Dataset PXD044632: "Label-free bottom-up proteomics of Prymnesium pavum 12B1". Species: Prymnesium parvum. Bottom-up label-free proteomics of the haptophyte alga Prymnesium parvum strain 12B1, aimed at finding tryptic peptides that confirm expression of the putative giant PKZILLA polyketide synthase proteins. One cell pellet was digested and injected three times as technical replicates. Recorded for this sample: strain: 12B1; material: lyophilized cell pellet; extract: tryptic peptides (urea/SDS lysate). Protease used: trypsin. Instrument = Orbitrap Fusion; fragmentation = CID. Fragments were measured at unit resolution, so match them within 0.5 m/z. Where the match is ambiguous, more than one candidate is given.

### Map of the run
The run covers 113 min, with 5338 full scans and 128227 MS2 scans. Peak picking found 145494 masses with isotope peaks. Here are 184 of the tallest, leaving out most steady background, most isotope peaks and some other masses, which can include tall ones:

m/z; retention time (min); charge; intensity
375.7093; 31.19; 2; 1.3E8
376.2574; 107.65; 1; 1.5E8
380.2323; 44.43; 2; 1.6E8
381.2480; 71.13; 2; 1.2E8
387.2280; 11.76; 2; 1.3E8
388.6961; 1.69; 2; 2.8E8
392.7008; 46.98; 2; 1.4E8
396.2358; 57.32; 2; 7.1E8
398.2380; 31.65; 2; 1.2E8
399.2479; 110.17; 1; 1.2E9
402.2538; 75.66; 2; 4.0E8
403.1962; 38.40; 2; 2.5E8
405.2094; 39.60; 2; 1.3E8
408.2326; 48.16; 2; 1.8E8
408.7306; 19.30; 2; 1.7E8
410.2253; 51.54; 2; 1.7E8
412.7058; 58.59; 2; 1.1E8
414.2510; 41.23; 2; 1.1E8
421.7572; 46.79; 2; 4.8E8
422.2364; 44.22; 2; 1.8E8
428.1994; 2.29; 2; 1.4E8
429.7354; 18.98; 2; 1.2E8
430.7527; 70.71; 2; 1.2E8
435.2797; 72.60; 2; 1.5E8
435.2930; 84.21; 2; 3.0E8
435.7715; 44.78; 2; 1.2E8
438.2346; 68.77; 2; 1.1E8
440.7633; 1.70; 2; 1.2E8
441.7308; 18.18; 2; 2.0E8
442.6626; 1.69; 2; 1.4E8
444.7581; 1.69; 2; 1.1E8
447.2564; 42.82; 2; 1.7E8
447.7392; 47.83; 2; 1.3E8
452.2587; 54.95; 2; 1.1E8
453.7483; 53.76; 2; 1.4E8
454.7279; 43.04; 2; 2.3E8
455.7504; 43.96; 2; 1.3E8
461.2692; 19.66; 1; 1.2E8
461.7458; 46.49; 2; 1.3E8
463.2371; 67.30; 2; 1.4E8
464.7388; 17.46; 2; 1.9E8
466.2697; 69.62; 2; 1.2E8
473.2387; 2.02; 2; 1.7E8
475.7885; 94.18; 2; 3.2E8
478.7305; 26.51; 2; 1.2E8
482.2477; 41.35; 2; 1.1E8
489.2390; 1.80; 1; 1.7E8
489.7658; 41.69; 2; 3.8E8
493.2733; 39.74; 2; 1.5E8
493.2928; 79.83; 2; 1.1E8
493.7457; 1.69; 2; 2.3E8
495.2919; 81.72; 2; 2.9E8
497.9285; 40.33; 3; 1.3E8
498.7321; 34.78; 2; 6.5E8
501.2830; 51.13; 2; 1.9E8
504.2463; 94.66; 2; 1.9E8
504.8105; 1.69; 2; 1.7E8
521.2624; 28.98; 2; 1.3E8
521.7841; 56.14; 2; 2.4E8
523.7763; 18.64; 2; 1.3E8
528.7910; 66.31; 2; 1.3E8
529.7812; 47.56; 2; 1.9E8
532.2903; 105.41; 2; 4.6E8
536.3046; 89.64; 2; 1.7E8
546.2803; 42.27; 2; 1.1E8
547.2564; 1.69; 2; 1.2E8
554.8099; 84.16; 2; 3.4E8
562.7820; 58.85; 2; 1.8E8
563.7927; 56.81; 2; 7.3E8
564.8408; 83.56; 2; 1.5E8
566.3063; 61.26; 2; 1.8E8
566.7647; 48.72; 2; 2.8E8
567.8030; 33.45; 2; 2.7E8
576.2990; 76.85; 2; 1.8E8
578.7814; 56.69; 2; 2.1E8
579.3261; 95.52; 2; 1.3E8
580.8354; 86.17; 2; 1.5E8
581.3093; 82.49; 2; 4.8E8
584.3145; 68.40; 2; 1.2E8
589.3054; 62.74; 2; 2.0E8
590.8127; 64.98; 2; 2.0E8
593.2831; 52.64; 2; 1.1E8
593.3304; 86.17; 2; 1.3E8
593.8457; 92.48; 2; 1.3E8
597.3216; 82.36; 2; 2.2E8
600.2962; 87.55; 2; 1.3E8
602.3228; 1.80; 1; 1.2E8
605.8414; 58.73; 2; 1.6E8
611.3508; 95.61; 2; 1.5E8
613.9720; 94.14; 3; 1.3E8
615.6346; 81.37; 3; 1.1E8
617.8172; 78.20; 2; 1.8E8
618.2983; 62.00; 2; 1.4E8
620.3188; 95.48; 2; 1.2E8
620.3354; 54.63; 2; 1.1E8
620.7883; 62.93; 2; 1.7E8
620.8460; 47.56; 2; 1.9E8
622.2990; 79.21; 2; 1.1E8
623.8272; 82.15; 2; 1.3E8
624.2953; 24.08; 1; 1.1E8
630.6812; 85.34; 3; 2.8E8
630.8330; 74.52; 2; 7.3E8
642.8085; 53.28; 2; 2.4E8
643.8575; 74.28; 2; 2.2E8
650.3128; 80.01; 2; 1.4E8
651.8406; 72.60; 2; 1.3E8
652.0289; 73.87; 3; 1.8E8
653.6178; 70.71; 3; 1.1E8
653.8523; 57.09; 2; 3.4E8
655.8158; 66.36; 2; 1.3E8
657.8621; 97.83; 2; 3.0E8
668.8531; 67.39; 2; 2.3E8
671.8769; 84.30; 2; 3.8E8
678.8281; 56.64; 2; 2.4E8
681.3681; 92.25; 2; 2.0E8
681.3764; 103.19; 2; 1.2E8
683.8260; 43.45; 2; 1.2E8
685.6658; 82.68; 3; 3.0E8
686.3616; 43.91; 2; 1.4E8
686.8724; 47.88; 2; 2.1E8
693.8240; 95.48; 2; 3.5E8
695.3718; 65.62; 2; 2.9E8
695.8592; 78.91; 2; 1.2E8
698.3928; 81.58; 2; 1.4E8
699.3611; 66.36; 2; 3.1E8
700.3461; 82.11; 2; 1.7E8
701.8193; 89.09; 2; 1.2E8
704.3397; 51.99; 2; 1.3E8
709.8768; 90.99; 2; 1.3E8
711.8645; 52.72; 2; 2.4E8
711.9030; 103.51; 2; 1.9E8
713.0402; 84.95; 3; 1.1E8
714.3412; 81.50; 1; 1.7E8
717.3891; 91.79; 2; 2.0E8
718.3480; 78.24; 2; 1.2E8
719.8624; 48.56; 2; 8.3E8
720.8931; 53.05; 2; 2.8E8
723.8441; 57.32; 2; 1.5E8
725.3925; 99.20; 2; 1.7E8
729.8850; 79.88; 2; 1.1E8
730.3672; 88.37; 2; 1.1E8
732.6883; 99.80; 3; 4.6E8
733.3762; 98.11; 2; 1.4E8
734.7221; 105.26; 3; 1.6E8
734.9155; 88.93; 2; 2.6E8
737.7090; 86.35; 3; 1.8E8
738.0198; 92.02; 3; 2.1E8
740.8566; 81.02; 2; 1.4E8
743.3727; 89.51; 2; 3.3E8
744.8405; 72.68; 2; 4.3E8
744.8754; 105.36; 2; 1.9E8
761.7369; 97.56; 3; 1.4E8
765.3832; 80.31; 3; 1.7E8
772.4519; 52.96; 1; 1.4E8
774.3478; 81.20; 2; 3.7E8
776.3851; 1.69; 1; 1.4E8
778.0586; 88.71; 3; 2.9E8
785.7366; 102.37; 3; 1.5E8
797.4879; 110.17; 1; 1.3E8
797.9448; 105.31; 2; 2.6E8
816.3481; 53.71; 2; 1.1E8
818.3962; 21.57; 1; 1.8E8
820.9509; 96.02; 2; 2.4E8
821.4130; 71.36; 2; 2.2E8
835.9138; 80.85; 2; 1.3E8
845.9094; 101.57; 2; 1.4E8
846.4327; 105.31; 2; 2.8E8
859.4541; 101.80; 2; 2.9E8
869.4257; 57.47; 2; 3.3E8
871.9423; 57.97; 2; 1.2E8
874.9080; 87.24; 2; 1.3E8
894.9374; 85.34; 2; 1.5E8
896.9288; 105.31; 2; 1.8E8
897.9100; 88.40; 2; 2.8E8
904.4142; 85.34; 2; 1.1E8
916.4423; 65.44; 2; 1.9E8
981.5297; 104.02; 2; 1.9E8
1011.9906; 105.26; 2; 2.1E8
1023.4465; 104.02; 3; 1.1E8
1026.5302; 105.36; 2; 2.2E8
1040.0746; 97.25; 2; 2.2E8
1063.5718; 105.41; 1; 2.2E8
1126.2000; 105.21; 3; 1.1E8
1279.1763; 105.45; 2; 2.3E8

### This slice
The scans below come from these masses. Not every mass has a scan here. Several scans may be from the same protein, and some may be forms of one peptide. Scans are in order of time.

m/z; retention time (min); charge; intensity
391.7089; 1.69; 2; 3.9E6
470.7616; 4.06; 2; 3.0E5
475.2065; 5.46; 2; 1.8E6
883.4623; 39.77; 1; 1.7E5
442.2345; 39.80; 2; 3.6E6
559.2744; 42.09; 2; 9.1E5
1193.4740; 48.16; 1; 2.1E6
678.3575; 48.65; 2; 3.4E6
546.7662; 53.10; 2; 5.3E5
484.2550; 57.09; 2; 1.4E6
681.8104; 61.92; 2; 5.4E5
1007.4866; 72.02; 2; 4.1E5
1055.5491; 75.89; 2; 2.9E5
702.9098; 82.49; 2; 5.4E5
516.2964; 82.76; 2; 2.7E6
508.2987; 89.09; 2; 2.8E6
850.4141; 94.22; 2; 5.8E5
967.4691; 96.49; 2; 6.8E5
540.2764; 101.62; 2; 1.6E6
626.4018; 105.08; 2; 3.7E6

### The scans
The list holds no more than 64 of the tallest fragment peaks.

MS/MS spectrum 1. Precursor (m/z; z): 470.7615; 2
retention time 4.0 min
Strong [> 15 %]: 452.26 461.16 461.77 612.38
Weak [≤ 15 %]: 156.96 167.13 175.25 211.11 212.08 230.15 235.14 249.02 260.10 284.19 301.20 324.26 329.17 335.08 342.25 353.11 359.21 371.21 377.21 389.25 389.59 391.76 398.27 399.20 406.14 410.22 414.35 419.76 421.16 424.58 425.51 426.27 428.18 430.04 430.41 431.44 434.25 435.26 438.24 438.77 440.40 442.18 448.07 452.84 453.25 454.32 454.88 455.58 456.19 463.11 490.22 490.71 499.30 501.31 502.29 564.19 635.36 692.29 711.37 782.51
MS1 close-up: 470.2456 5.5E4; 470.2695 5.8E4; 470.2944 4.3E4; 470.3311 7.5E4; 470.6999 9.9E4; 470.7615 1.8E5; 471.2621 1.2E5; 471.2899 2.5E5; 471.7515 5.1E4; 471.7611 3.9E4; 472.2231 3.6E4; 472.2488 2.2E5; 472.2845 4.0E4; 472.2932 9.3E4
Peak identities: 212.08 is b3-H2O, 230.15 is b3, 284.19 is y2, 329.17 is b4, 398.27 is y3, 461.77 is parent-H2O++, 499.30 is y4, 612.38 is y5, 711.37 is y6, 782.51 is y7
Top candidate: ASAVLTNHK (0.99)
Source protein: Pleiotropic regulator 1 (AB1Y20_006122, A0AB34J1P7)

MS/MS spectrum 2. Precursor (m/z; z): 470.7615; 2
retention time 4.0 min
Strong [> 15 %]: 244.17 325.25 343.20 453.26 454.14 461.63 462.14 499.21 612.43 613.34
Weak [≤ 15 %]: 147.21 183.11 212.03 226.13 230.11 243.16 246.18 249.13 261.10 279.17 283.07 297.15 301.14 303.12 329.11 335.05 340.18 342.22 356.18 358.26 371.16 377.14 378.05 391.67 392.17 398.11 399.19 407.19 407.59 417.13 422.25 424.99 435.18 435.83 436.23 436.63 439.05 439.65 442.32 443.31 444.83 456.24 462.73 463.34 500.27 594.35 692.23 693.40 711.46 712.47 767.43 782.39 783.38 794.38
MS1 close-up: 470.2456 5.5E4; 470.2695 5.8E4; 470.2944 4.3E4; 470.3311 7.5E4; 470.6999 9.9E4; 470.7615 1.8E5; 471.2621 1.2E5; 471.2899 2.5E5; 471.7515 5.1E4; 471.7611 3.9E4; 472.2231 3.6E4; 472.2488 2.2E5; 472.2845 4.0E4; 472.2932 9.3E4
The same precursor as scan 1 and at about the same time. Shared peaks include scan 1's b3, b4, y3, y4, y5, y6 and y7.
Peak identities: 147.21 is y1, 212.03 is b3-H2O, 230.11 is b3, 301.14 is a4, 329.11 is b4, 398.11 is y3, 442.32 is b5, 462.14 is parent-H2O++, 499.21 is y4, 500.27 is y4 isotope, 594.35 is y5-H2O, 612.43 is y5, 693.40 is y6-H2O, 711.46 is y6, 712.47 is y6 isotope, 782.39 is y7, 794.38 is b8
Top candidate: ASAVLTNHK (0.98)
Source protein: Pleiotropic regulator 1 (AB1Y20_006122, A0AB34J1P7)

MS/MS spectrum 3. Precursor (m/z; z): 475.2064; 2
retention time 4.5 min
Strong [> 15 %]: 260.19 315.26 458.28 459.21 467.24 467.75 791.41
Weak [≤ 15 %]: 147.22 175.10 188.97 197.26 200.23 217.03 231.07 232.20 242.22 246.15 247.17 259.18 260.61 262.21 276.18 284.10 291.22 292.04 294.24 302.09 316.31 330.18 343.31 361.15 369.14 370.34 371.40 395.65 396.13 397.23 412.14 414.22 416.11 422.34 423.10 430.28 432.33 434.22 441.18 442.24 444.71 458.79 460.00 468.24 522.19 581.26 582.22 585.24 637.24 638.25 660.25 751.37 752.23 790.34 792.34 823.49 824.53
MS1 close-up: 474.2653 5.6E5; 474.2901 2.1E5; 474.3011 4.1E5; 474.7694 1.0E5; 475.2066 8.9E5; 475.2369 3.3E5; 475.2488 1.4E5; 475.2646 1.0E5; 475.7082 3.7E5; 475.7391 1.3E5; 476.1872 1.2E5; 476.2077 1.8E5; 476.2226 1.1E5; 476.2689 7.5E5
Peak identities: nothing assigned
Top candidate: unknown

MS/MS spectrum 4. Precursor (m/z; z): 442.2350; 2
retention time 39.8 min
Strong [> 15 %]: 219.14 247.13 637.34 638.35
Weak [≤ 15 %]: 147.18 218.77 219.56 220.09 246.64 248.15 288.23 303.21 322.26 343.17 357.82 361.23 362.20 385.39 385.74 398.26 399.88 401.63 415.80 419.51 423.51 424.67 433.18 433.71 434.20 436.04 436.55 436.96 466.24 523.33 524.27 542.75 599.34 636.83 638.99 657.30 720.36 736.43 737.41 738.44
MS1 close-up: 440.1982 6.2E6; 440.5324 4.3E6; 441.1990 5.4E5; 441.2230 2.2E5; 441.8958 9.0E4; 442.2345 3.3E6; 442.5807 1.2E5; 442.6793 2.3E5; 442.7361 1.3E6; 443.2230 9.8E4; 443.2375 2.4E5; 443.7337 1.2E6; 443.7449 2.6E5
Peak identities: 147.18 is y1, 219.14 is a2, 247.13 is b2, 303.21 is y3, 361.23 is b3, 362.20 is b3 isotope, 433.18 is parent-H2O++, 523.33 is y5, 524.27 is y5 isotope, 637.34 is y6, 720.36 is b7-NH3, 736.43 is y7, 737.41 is b7
Top candidate: FVNGYGVK (0.99)
Source protein: Glutathione peroxidase (AB1Y20_004737, A0AB34IZM6)

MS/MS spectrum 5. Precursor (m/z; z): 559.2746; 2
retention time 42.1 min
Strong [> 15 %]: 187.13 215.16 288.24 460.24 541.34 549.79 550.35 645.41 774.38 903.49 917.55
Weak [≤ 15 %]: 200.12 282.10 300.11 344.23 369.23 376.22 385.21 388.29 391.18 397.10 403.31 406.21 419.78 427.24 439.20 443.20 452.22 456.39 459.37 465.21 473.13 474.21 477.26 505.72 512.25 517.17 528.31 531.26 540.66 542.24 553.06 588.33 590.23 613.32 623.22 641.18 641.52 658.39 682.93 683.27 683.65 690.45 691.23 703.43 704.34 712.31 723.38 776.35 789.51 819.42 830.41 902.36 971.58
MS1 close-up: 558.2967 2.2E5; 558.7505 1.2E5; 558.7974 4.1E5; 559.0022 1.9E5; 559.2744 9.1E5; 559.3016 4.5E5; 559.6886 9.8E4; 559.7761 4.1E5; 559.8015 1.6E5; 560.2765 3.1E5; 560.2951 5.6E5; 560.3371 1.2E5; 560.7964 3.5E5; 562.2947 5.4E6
Peak identities: 187.13 is a2, 215.16 is b2, 288.24 is y2, 344.23 is b3, 385.21 is y3-H2O, 403.31 is y3, 452.22 is y8++, 460.24 is y4, 473.13 is b4, 531.26 is y5, 550.35 is parent-H2O++, 645.41 is y6, 658.39 is b6, 774.38 is y7, 830.41 is b8, 903.49 is y8
Top candidate: TLEENAGDLR (0.99)
Source protein: V-type proton ATPase subunit a (AB1Y20_007577, A0AB34IVV4)

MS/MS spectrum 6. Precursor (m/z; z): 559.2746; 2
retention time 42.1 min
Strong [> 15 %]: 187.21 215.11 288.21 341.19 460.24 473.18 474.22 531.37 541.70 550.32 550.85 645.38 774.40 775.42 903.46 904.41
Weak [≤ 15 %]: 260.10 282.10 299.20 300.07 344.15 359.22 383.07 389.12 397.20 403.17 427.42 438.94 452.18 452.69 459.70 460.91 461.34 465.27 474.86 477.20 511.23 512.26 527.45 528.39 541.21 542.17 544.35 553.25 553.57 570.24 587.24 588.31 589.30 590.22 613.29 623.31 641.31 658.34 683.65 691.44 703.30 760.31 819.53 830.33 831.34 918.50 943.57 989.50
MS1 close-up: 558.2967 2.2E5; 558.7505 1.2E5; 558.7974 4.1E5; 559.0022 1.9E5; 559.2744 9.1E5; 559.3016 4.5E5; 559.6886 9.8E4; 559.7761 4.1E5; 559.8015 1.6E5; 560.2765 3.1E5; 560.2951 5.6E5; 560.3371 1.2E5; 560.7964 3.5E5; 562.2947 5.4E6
Same precursor as scan 5 and at about the same time. The peaks in common include scan 5's y2, y3, y4, y5, y6, y7, y8 and y8++.
Peak identities: 187.21 is a2, 215.11 is b2, 288.21 is y2, 344.15 is b3, 403.17 is y3, 452.18 is y8++, 460.24 is y4, 473.18 is b4, 531.37 is y5, 550.32 is parent-H2O++, 570.24 is b5-NH3, 587.24 is b5, 641.31 is b6-NH3, 645.38 is y6, 658.34 is b6, 774.40 is y7, 775.42 is y7 isotope, 830.33 is b8, 831.34 is b8 isotope, 903.46 is y8, 904.41 is y8 isotope, 943.57 is b9
Top candidate: TLEENAGDLR (0.99)
Source protein: V-type proton ATPase subunit a (AB1Y20_007577, A0AB34IVV4)

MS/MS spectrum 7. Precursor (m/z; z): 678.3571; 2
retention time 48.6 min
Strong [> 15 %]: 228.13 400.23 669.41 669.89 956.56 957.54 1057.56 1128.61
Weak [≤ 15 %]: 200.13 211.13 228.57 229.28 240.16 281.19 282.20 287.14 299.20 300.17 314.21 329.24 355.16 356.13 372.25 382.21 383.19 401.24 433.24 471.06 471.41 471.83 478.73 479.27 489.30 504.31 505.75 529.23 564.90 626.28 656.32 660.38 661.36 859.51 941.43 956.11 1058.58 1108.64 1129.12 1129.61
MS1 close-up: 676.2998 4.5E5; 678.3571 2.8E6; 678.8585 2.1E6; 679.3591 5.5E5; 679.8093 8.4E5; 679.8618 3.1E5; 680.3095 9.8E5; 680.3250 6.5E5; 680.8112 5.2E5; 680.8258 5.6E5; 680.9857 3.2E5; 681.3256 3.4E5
Peak identities: 200.13 is a2, 211.13 is b2-NH3, 228.13 is b2, 282.20 is b3-NH3, 299.20 is b3, 372.25 is a4, 382.21 is b4-H2O, 400.23 is b4, 401.24 is b4 isotope, 471.41 is y4-H2O, 478.73 is y9++, 479.27 is b5-H2O, 489.30 is y4, 529.23 is y10++, 564.90 is y11++, 669.41 is parent-H2O++, 956.56 is y9, 957.54 is y9 isotope, 1057.56 is y10, 1058.58 is y10 isotope, 1128.61 is y11
Top candidate: NIATPPTGDQITK (0.99)
Source protein: CHK kinase-like domain-containing protein (AB1Y20_002776, A0AB34JC41)

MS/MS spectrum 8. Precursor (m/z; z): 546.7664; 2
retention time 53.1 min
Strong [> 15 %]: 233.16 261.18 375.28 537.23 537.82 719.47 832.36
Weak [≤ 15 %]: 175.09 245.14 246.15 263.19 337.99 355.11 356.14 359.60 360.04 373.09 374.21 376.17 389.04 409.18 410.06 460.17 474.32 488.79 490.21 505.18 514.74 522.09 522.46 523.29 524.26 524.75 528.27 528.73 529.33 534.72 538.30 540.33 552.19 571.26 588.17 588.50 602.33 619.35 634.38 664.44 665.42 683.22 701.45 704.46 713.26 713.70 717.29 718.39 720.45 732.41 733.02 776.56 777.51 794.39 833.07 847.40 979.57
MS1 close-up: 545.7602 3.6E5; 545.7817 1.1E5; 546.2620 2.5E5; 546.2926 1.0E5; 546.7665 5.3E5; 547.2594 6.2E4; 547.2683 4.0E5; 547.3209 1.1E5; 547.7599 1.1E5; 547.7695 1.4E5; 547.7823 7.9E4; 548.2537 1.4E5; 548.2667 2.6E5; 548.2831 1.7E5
Peak identities: 175.09 is y1, 233.16 is a2, 246.15 is y2, 261.18 is b2, 375.28 is y3, 474.32 is y4, 505.18 is b4, 537.82 is parent-H2O++, 571.26 is y5-NH3, 588.17 is y5, 602.33 is b5-NH3, 619.35 is b5, 701.45 is b6-NH3, 717.29 is y6, 832.36 is y7, 847.40 is b7, 979.57 is y8
Top candidate: LFDENVEAR (0.99)
Source protein: dolichyl-diphosphooligosaccharide--protein glycotransferase (AB1Y20_020255, A0AB34JU54)

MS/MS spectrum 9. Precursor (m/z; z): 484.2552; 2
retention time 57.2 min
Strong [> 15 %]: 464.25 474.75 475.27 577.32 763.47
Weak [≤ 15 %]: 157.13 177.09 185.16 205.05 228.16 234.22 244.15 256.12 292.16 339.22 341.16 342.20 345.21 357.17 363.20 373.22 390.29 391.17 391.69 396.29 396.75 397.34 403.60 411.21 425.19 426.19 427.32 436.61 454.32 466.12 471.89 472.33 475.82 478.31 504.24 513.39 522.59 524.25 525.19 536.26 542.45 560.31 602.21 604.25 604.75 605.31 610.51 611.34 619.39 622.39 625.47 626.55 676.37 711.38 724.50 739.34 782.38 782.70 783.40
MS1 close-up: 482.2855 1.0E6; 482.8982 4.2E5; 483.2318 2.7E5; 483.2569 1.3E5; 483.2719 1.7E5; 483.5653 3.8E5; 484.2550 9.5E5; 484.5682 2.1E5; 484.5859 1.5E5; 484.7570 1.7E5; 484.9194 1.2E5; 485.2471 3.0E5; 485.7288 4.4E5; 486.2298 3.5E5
Peak identities: 177.09 is a2, 205.05 is b2, 234.22 is y2, 292.16 is b3, 345.21 is y3-H2O, 363.20 is y3, 373.22 is b4-H2O, 391.17 is b4, 464.25 is y4, 475.27 is parent-H2O++, 504.24 is b5, 560.31 is y5-NH3, 577.32 is y5, 605.31 is b6, 676.37 is y6, 763.47 is y7
Top candidate: GFSVLTESK (0.99)
Source protein: Uncharacterized protein (AB1Y20_000007, A0AB34K992)

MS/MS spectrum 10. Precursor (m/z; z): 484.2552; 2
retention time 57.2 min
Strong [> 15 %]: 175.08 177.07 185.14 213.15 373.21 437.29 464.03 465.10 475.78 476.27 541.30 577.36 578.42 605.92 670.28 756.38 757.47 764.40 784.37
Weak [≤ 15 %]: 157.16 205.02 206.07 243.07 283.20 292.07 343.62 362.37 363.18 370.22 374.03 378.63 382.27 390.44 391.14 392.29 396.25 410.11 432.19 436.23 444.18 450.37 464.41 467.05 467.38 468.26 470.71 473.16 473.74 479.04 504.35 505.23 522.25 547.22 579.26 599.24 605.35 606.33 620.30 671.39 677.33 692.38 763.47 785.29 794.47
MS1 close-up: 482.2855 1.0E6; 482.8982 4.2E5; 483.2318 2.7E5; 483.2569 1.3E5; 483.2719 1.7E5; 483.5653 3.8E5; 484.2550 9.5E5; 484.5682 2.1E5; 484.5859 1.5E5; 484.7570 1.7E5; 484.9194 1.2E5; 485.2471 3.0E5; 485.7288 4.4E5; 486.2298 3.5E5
Same precursor as scan 9 and at about the same time. Recurring here: scan 9's b3, b4, b5, b6, y3, y4, y5 and y7.
Peak identities: 177.07 is a2, 205.02 is b2, 292.07 is b3, 363.18 is y3, 382.27 is y7++, 391.14 is b4, 464.03 is y4, 504.35 is b5, 577.36 is y5, 605.35 is b6, 763.47 is y7
Top candidate: GFSVLTESK (0.98)
Source protein: Uncharacterized protein (AB1Y20_000007, A0AB34K992)

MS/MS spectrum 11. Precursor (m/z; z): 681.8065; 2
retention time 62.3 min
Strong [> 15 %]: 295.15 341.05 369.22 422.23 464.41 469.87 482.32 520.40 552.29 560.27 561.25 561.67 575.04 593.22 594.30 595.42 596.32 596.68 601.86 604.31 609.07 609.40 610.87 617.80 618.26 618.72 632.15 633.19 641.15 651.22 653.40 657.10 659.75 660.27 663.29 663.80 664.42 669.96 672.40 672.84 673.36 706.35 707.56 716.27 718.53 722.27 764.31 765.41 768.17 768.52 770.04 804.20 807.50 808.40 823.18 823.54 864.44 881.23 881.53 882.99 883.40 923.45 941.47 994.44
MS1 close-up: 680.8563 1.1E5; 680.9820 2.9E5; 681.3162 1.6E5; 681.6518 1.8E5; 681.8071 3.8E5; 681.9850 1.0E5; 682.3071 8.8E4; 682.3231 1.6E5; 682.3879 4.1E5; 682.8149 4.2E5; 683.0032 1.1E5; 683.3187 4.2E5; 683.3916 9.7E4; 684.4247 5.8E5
Peak identities: 369.22 is b4, 422.23 is y3, 464.41 is b5-H2O, 482.32 is b5, 595.42 is b6, 596.32 is b6 isotope, 653.40 is y5, 672.84 is parent-H2O++, 768.17 is y6, 881.23 is y7, 923.45 is b9-H2O, 941.47 is b9, 994.44 is y8
Top candidate: DGPVLIDC[+57.0215]ASC[+57.0215]R (0.90)
Source protein: Uncharacterized protein (AB1Y20_008944, A0AB34K000)

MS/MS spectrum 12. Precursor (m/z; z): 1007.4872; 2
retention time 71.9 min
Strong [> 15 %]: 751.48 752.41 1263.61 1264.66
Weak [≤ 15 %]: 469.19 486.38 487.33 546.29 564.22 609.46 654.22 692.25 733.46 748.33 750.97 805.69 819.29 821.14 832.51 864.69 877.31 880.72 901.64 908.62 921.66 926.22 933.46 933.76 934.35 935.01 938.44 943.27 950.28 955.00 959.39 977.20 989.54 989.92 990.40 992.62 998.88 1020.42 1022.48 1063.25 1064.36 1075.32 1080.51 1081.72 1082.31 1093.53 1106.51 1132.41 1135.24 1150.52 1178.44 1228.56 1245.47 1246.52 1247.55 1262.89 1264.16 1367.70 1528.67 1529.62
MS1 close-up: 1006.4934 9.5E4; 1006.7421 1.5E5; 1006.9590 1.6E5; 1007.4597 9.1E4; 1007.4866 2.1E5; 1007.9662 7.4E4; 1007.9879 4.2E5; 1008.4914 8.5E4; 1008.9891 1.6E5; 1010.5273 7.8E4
Peak identities: 486.38 is y4, 487.33 is y4 isotope, 692.25 is b6-NH3, 733.46 is y7-H2O, 751.48 is y7, 752.41 is y7 isotope, 921.66 is y9, 992.62 is y10, 1022.48 is b9, 1093.53 is b10, 1132.41 is b11-H2O, 1150.52 is b11, 1246.52 is b12-NH3, 1247.55 is b12-NH3 isotope, 1263.61 is b12, 1528.67 is b15, 1529.62 is b15 isotope
Top candidate: EAYETDQANAGIPPAPEIK (0.90)
Source protein: NADH dehydrogenase [ubiquinone] 1 beta subcomplex subunit 7 (AB1Y20_003447, A0AB34JEK0)

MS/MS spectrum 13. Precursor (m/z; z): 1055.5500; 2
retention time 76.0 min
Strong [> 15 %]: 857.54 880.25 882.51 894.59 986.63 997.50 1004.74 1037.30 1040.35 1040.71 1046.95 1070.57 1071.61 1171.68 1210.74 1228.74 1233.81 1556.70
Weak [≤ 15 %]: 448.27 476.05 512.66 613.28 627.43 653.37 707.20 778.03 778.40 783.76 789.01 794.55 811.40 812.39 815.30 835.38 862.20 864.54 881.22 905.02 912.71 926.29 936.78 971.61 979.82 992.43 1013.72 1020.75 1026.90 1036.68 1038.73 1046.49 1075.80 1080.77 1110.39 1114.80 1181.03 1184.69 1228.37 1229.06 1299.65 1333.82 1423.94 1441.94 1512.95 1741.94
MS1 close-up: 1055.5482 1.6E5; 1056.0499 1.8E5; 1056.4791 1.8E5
Peak identities: 794.55 is b8-NH3, 811.40 is b8, 864.54 is b9-H2O, 882.51 is b9, 1040.71 is b11, 1046.49 is parent-H2O++, 1070.57 is y10, 1071.61 is y10 isotope, 1171.68 is y11, 1210.74 is y12-H2O, 1228.74 is y12, 1299.65 is y13, 1333.82 is b14, 1441.94 is y15, 1556.70 is y16
Top candidate: LQQAIDAAAGTPPVATEESLK (0.90)
Source protein: Pre-mRNA polyadenylation factor Fip1 domain-containing protein (AB1Y20_020114, A0AB34JYB8)

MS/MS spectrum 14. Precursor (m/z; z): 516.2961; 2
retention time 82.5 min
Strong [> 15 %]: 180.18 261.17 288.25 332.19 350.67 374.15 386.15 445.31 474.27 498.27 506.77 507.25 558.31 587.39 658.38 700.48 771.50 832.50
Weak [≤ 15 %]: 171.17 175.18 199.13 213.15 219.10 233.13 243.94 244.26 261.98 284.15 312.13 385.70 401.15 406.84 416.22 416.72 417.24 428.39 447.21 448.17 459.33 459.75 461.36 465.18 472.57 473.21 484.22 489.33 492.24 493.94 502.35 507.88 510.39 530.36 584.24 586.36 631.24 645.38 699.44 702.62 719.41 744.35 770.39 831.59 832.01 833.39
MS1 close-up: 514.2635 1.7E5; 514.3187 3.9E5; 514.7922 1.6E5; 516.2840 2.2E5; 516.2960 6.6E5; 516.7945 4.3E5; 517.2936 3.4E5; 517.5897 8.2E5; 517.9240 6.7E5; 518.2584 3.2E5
Peak identities: 175.18 is y1, 233.13 is a2, 261.17 is b2, 288.25 is y2, 374.15 is b3, 417.24 is y3, 445.31 is b4, 459.75 is y8++, 474.27 is y4, 507.25 is parent-H2O++, 530.36 is a5, 558.31 is b5, 587.39 is y5, 658.38 is y6, 744.35 is b7, 771.50 is y7
Top candidate: IM[+15.9949]LAIGELR (0.99)
Source protein: SAM domain-containing protein (AB1Y20_010277, A0AB34K8G0)

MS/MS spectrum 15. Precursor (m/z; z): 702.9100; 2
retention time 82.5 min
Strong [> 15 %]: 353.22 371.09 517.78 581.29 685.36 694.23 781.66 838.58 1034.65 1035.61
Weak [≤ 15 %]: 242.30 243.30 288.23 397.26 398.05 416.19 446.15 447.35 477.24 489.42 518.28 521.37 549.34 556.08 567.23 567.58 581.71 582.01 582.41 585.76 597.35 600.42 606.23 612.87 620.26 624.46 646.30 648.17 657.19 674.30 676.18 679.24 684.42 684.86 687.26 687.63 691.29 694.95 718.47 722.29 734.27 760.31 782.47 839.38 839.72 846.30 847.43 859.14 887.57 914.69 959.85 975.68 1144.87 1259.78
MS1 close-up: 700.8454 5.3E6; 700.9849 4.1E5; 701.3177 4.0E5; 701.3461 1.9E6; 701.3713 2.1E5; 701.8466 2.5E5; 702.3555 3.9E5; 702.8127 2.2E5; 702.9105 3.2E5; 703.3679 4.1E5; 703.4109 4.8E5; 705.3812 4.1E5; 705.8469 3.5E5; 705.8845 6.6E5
Peak identities: 288.23 is y2, 353.22 is b3-H2O, 371.09 is b3, 517.78 is y10++, 549.34 is b5-H2O, 567.23 is b5, 582.01 is y11++, 597.35 is y5, 606.23 is b6-H2O, 624.46 is b6, 684.42 is y6, 694.23 is parent-H2O++, 781.66 is y7, 782.47 is y7 isotope, 838.58 is y8, 887.57 is b9-H2O, 1034.65 is y10, 1035.61 is y10 isotope
Top candidate: ELQPVGPSPLVIR (0.99)
Source protein: Hydroxyproline O-arabinosyltransferase-like domain-containing protein (AB1Y20_014251, A0AB34IEL6)

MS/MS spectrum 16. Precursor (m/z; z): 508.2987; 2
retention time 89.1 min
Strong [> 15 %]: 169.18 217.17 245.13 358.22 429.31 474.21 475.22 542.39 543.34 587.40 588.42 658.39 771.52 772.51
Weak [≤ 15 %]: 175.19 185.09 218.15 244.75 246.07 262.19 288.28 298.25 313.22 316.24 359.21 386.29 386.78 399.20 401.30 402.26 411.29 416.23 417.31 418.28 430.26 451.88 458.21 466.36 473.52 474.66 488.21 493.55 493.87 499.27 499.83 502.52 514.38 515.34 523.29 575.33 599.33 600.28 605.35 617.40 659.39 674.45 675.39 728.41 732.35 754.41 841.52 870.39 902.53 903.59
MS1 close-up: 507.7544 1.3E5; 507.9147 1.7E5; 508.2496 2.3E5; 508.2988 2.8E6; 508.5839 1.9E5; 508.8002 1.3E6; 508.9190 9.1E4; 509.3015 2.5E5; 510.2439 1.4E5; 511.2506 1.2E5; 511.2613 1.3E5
Relative to scan 14, the neutral mass is about 15.99 Da lighter. Recurring here: that scan's y1, y2, y3, y4, y5, y6 and y7. Moved by the same mass: scan 14's b2 to 245.13, b3 to 358.22, b4 to 429.31, b5 to 542.39, b7 to 728.41.
Peak identities: 175.19 is y1, 217.17 is a2, 245.13 is b2, 288.28 is y2, 358.22 is b3, 359.21 is b3 isotope, 386.29 is y7++, 401.30 is a4, 411.29 is b4-H2O, 417.31 is y3, 418.28 is y3 isotope, 429.31 is b4, 430.26 is b4 isotope, 474.21 is y4, 514.38 is a5, 542.39 is b5, 543.34 is b5 isotope, 587.40 is y5, 588.42 is y5 isotope, 599.33 is b6, 600.28 is b6 isotope, 658.39 is y6, 659.39 is y6 isotope, 728.41 is b7, 771.52 is y7, 772.51 is y7 isotope, 841.52 is b8, 902.53 is y8, 903.59 is y8 isotope
Top candidate: IMLAIGELR (0.99)
Source protein: SAM domain-containing protein (AB1Y20_010277, A0AB34K8G0)

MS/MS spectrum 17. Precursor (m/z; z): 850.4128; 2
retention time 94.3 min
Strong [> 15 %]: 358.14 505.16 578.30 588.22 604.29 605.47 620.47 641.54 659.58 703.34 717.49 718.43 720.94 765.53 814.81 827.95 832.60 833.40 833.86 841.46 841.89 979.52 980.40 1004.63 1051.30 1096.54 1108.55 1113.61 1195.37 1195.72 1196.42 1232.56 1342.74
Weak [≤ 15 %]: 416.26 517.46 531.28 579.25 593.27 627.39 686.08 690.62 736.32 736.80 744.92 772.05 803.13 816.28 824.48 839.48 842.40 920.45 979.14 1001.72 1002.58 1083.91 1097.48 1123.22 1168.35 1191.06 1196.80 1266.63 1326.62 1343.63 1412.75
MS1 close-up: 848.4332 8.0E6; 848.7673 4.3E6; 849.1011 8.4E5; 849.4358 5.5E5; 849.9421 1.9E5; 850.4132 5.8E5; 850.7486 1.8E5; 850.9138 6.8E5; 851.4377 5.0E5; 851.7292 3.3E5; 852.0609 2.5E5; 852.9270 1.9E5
Peak identities: 358.14 is b4, 416.26 is y3, 505.16 is b5, 517.46 is y4, 604.29 is y5, 605.47 is y5 isotope, 703.34 is b7-H2O, 717.49 is y6, 832.60 is y7, 841.46 is parent-H2O++, 979.52 is y8, 980.40 is y8 isotope, 1096.54 is b10, 1097.48 is b10 isotope, 1108.55 is y9, 1195.72 is y10, 1266.63 is b12-H2O, 1342.74 is y11, 1343.63 is y11 isotope, 1412.75 is b13
Top candidate: TGAQFSEFDLSTQLR (0.99)
Source protein: WW domain-containing protein (AB1Y20_010641, A0AB34IQ99)

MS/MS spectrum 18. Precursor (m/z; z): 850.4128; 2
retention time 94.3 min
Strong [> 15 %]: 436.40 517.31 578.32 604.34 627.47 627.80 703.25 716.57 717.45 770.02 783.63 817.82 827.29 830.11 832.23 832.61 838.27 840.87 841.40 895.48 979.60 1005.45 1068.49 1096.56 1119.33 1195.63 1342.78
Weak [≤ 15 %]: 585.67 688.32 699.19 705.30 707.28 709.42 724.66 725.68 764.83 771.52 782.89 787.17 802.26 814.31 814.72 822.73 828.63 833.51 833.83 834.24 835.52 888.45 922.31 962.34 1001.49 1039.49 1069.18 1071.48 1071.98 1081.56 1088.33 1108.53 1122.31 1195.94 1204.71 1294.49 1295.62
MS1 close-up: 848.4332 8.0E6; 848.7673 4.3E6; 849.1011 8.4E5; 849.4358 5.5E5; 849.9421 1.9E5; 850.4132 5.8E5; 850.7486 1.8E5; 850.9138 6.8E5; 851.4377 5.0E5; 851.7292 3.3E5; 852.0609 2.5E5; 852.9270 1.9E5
Same precursor as scan 17 and at about the same time. Recurring here: that scan's y4, y5, y6, y7, y8, y9, y10 and y11.
Peak identities: 517.31 is y4, 604.34 is y5, 703.25 is b7-H2O, 717.45 is y6, 771.52 is y13++, 832.61 is y7, 833.51 is y7 isotope, 841.40 is parent-H2O++, 979.60 is y8, 1096.56 is b10, 1108.53 is y9, 1195.63 is y10, 1342.78 is y11
Top candidate: TGAQFSEFDLSTQLR (0.99)
Source protein: WW domain-containing protein (AB1Y20_010641, A0AB34IQ99)

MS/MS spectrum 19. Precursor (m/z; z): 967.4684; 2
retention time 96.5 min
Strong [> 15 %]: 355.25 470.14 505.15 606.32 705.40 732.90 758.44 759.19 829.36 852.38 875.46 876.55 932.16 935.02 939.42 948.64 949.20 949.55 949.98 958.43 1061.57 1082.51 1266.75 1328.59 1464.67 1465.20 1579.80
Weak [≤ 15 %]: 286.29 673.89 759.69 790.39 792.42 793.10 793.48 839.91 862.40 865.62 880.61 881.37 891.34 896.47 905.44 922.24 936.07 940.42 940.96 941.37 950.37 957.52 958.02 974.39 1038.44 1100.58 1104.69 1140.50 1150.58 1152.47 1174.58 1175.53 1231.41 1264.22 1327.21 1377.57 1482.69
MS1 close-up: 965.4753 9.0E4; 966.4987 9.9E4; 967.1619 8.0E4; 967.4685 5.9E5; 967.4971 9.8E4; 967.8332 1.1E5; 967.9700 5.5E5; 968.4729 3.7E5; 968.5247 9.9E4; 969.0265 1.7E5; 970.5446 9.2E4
Peak identities: 355.25 is b4, 470.14 is b5, 505.15 is y5, 606.32 is y6, 705.40 is y7, 732.90 is y13++, 790.39 is y14++, 839.91 is y15++, 852.38 is y8, 875.46 is y16++, 896.47 is b9, 932.16 is y17++, 958.43 is parent-H2O++, 1038.44 is y9, 1082.51 is b10, 1152.47 is y10, 1266.75 is y11, 1328.59 is b12, 1464.67 is y13, 1579.80 is y14
Top candidate: AIAVDPTNNWFVTGSADR (0.99)
Source protein: Pleiotropic regulator 1 (AB1Y20_006122, A0AB34J1P7)

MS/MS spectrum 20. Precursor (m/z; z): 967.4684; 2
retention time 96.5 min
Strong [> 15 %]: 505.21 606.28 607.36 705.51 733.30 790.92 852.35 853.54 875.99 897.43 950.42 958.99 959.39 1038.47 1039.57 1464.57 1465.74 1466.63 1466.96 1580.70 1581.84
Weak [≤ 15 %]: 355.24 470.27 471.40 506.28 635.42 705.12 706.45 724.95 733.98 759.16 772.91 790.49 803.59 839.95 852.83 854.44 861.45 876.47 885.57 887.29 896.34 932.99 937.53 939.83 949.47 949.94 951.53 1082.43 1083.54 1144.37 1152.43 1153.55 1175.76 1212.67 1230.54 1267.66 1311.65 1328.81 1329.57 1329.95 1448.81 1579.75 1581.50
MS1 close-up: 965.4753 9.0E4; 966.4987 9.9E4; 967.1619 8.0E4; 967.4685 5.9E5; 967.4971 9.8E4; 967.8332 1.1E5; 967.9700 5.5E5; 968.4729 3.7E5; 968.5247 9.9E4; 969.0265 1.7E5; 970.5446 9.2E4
The same precursor as scan 19 and at about the same time. Recurring here: scan 19's y8, y9, y10, y13, y13++, y14, y14++ and y15++.
Peak identities: 355.24 is b4, 470.27 is b5, 505.21 is y5, 506.28 is y5 isotope, 606.28 is y6, 705.51 is y7, 706.45 is y7 isotope, 733.30 is y13++, 790.49 is y14++, 839.95 is y15++, 852.35 is y8, 896.34 is b9, 959.39 is parent-NH3++, 1038.47 is y9, 1082.43 is b10, 1152.43 is y10, 1153.55 is y10 isotope, 1311.65 is b12-NH3, 1328.81 is b12, 1464.57 is y13, 1579.75 is y14
Top candidate: AIAVDPTNNWFVTGSADR (0.99)
Source protein: Pleiotropic regulator 1 (AB1Y20_006122, A0AB34J1P7)

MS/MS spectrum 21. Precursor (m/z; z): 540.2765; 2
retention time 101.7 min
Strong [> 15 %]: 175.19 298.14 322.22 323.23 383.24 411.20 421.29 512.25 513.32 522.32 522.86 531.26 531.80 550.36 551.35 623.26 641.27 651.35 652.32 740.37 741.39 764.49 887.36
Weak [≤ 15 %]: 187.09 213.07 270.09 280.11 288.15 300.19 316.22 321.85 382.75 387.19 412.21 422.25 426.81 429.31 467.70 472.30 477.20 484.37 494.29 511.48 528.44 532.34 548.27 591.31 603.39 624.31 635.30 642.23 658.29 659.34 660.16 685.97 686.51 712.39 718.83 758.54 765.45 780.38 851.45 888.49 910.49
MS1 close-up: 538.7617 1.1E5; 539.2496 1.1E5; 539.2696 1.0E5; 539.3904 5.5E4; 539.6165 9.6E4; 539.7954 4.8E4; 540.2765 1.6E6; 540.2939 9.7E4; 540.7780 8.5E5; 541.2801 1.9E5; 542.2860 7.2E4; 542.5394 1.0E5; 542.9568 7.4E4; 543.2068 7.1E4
Peak identities: 175.19 is y1, 288.15 is a2, 298.14 is b2-H2O, 316.22 is b2, 322.22 is y2, 382.75 is y6++, 411.20 is b3-H2O, 412.21 is b3-H2O isotope, 421.29 is y3, 422.25 is y3 isotope, 429.31 is b3, 512.25 is b4-H2O, 513.32 is b4-H2O isotope, 531.26 is parent-H2O++, 550.36 is y4, 551.35 is y4 isotope, 641.27 is b5-H2O, 642.23 is b5-H2O isotope, 651.35 is y5, 652.32 is y5 isotope, 659.34 is b5, 740.37 is b6-H2O, 741.39 is b6-H2O isotope, 758.54 is b6, 764.49 is y6, 765.45 is y6 isotope
Top candidate: EWLTEVFR (0.99)
Source protein: CHK kinase-like domain-containing protein (AB1Y20_002776, A0AB34JC41)

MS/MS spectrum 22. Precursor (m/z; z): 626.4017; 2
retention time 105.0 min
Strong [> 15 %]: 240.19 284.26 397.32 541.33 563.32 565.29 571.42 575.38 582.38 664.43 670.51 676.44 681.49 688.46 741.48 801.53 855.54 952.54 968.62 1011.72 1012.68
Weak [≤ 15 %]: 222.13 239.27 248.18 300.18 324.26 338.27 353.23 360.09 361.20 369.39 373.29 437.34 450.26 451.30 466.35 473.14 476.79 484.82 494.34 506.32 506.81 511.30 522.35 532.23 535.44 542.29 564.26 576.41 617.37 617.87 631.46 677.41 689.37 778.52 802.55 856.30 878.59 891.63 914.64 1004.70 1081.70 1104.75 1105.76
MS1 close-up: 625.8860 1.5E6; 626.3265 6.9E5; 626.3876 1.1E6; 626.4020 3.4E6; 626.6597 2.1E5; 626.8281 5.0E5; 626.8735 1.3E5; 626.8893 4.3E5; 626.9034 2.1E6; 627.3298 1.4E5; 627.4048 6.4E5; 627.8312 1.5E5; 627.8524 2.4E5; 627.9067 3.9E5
Peak identities: 248.18 is y2, 284.26 is b3, 361.20 is y3, 369.39 is a4, 397.32 is b4, 484.82 is y9++, 494.34 is b5-NH3, 511.30 is b5, 541.33 is y10++, 565.29 is b6-NH3, 571.42 is y5, 582.38 is b6, 617.37 is parent-H2O++, 664.43 is b7-NH3, 670.51 is y6, 681.49 is b7, 741.48 is y7, 778.52 is b8, 855.54 is y8, 891.63 is b9, 968.62 is y9, 1004.70 is b10, 1081.70 is y10, 1105.76 is b11
Top candidate: GLLLNAVPILTK (0.99)
Source protein: CHK kinase-like domain-containing protein (AB1Y20_002776, A0AB34JC41)

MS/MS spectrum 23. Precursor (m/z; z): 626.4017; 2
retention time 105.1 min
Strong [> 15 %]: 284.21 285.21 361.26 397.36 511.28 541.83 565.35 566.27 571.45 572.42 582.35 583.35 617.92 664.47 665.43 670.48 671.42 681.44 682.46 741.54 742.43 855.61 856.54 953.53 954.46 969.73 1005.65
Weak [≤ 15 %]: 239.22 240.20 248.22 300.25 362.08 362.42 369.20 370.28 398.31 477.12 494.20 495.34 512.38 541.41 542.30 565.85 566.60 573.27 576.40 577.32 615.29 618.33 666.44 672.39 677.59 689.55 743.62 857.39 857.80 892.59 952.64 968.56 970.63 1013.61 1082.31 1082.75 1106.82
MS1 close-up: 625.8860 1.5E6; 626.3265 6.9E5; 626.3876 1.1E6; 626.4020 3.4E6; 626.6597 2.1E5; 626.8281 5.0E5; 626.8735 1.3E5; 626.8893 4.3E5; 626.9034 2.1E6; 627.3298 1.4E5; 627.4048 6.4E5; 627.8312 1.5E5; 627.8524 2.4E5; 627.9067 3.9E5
The same precursor as scan 22 and at about the same time. Shared peaks include scan 22's y2, y3, y5, y6, y7, y8, y9 and y10++.
Peak identities: 248.22 is y2, 284.21 is b3, 361.26 is y3, 362.08 is y3 isotope, 397.36 is b4, 511.28 is b5, 541.83 is y10++, 565.35 is b6-NH3, 571.45 is y5, 582.35 is b6, 664.47 is b7-NH3, 670.48 is y6, 681.44 is b7, 741.54 is y7, 855.61 is y8, 968.56 is y9
Top candidate: GLLLNAVPILTK (0.99)
Source protein: CHK kinase-like domain-containing protein (AB1Y20_002776, A0AB34JC41)

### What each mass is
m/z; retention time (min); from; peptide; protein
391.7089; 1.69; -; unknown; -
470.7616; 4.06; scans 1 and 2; ASAVLTNHK; Pleiotropic regulator 1 (A0AB34J1P7)
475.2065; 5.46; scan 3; unknown; -
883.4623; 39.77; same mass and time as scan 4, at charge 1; FVNGYGVK; Glutathione peroxidase (A0AB34IZM6)
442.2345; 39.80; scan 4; FVNGYGVK; Glutathione peroxidase (A0AB34IZM6)
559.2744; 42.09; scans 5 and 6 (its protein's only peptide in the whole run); TLEENAGDLR; V-type proton ATPase subunit a (A0AB34IVV4) (rests on one peptide)
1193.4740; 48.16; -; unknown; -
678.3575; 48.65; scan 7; NIATPPTGDQITK; CHK kinase-like domain-containing protein (A0AB34JC41)
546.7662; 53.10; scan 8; LFDENVEAR; dolichyl-diphosphooligosaccharide--protein glycotransferase (A0AB34JU54)
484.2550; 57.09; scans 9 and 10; GFSVLTESK; Uncharacterized protein (A0AB34K992)
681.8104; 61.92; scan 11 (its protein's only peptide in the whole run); DGPVLIDC[+57.0215]ASC[+57.0215]R; Uncharacterized protein (A0AB34K000) (rests on one peptide)
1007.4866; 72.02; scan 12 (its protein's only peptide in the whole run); EAYETDQANAGIPPAPEIK; NADH dehydrogenase [ubiquinone] 1 beta subcomplex subunit 7 (A0AB34JEK0) (rests on one peptide)
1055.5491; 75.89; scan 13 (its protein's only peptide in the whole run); LQQAIDAAAGTPPVATEESLK; Pre-mRNA polyadenylation factor Fip1 domain-containing protein (A0AB34JYB8) (rests on one peptide)
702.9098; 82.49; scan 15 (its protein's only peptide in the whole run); ELQPVGPSPLVIR; Hydroxyproline O-arabinosyltransferase-like domain-containing protein (A0AB34IEL6) (rests on one peptide)
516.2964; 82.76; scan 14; IM[+15.9949]LAIGELR; SAM domain-containing protein (A0AB34K8G0)
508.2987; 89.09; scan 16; IMLAIGELR; SAM domain-containing protein (A0AB34K8G0)
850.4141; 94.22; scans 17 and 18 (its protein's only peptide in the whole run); TGAQFSEFDLSTQLR; WW domain-containing protein (A0AB34IQ99) (rests on one peptide)
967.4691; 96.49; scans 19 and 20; AIAVDPTNNWFVTGSADR; Pleiotropic regulator 1 (A0AB34J1P7)
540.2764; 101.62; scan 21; EWLTEVFR; CHK kinase-like domain-containing protein (A0AB34JC41)
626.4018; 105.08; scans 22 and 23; GLLLNAVPILTK; CHK kinase-like domain-containing protein (A0AB34JC41)

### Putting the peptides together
- Scans 1, 2, 19 and 20: 2 peptides of Pleiotropic regulator 1 (AB1Y20_006122, A0AB34J1P7). These scans cover residues 140-157 and 295-303 of its 444 residues.
- Scans 7, 21, 22 and 23: 3 peptides of CHK kinase-like domain-containing protein (AB1Y20_002776, A0AB34JC41). These scans cover residues 87-107 and 279-290 of its 511 residues.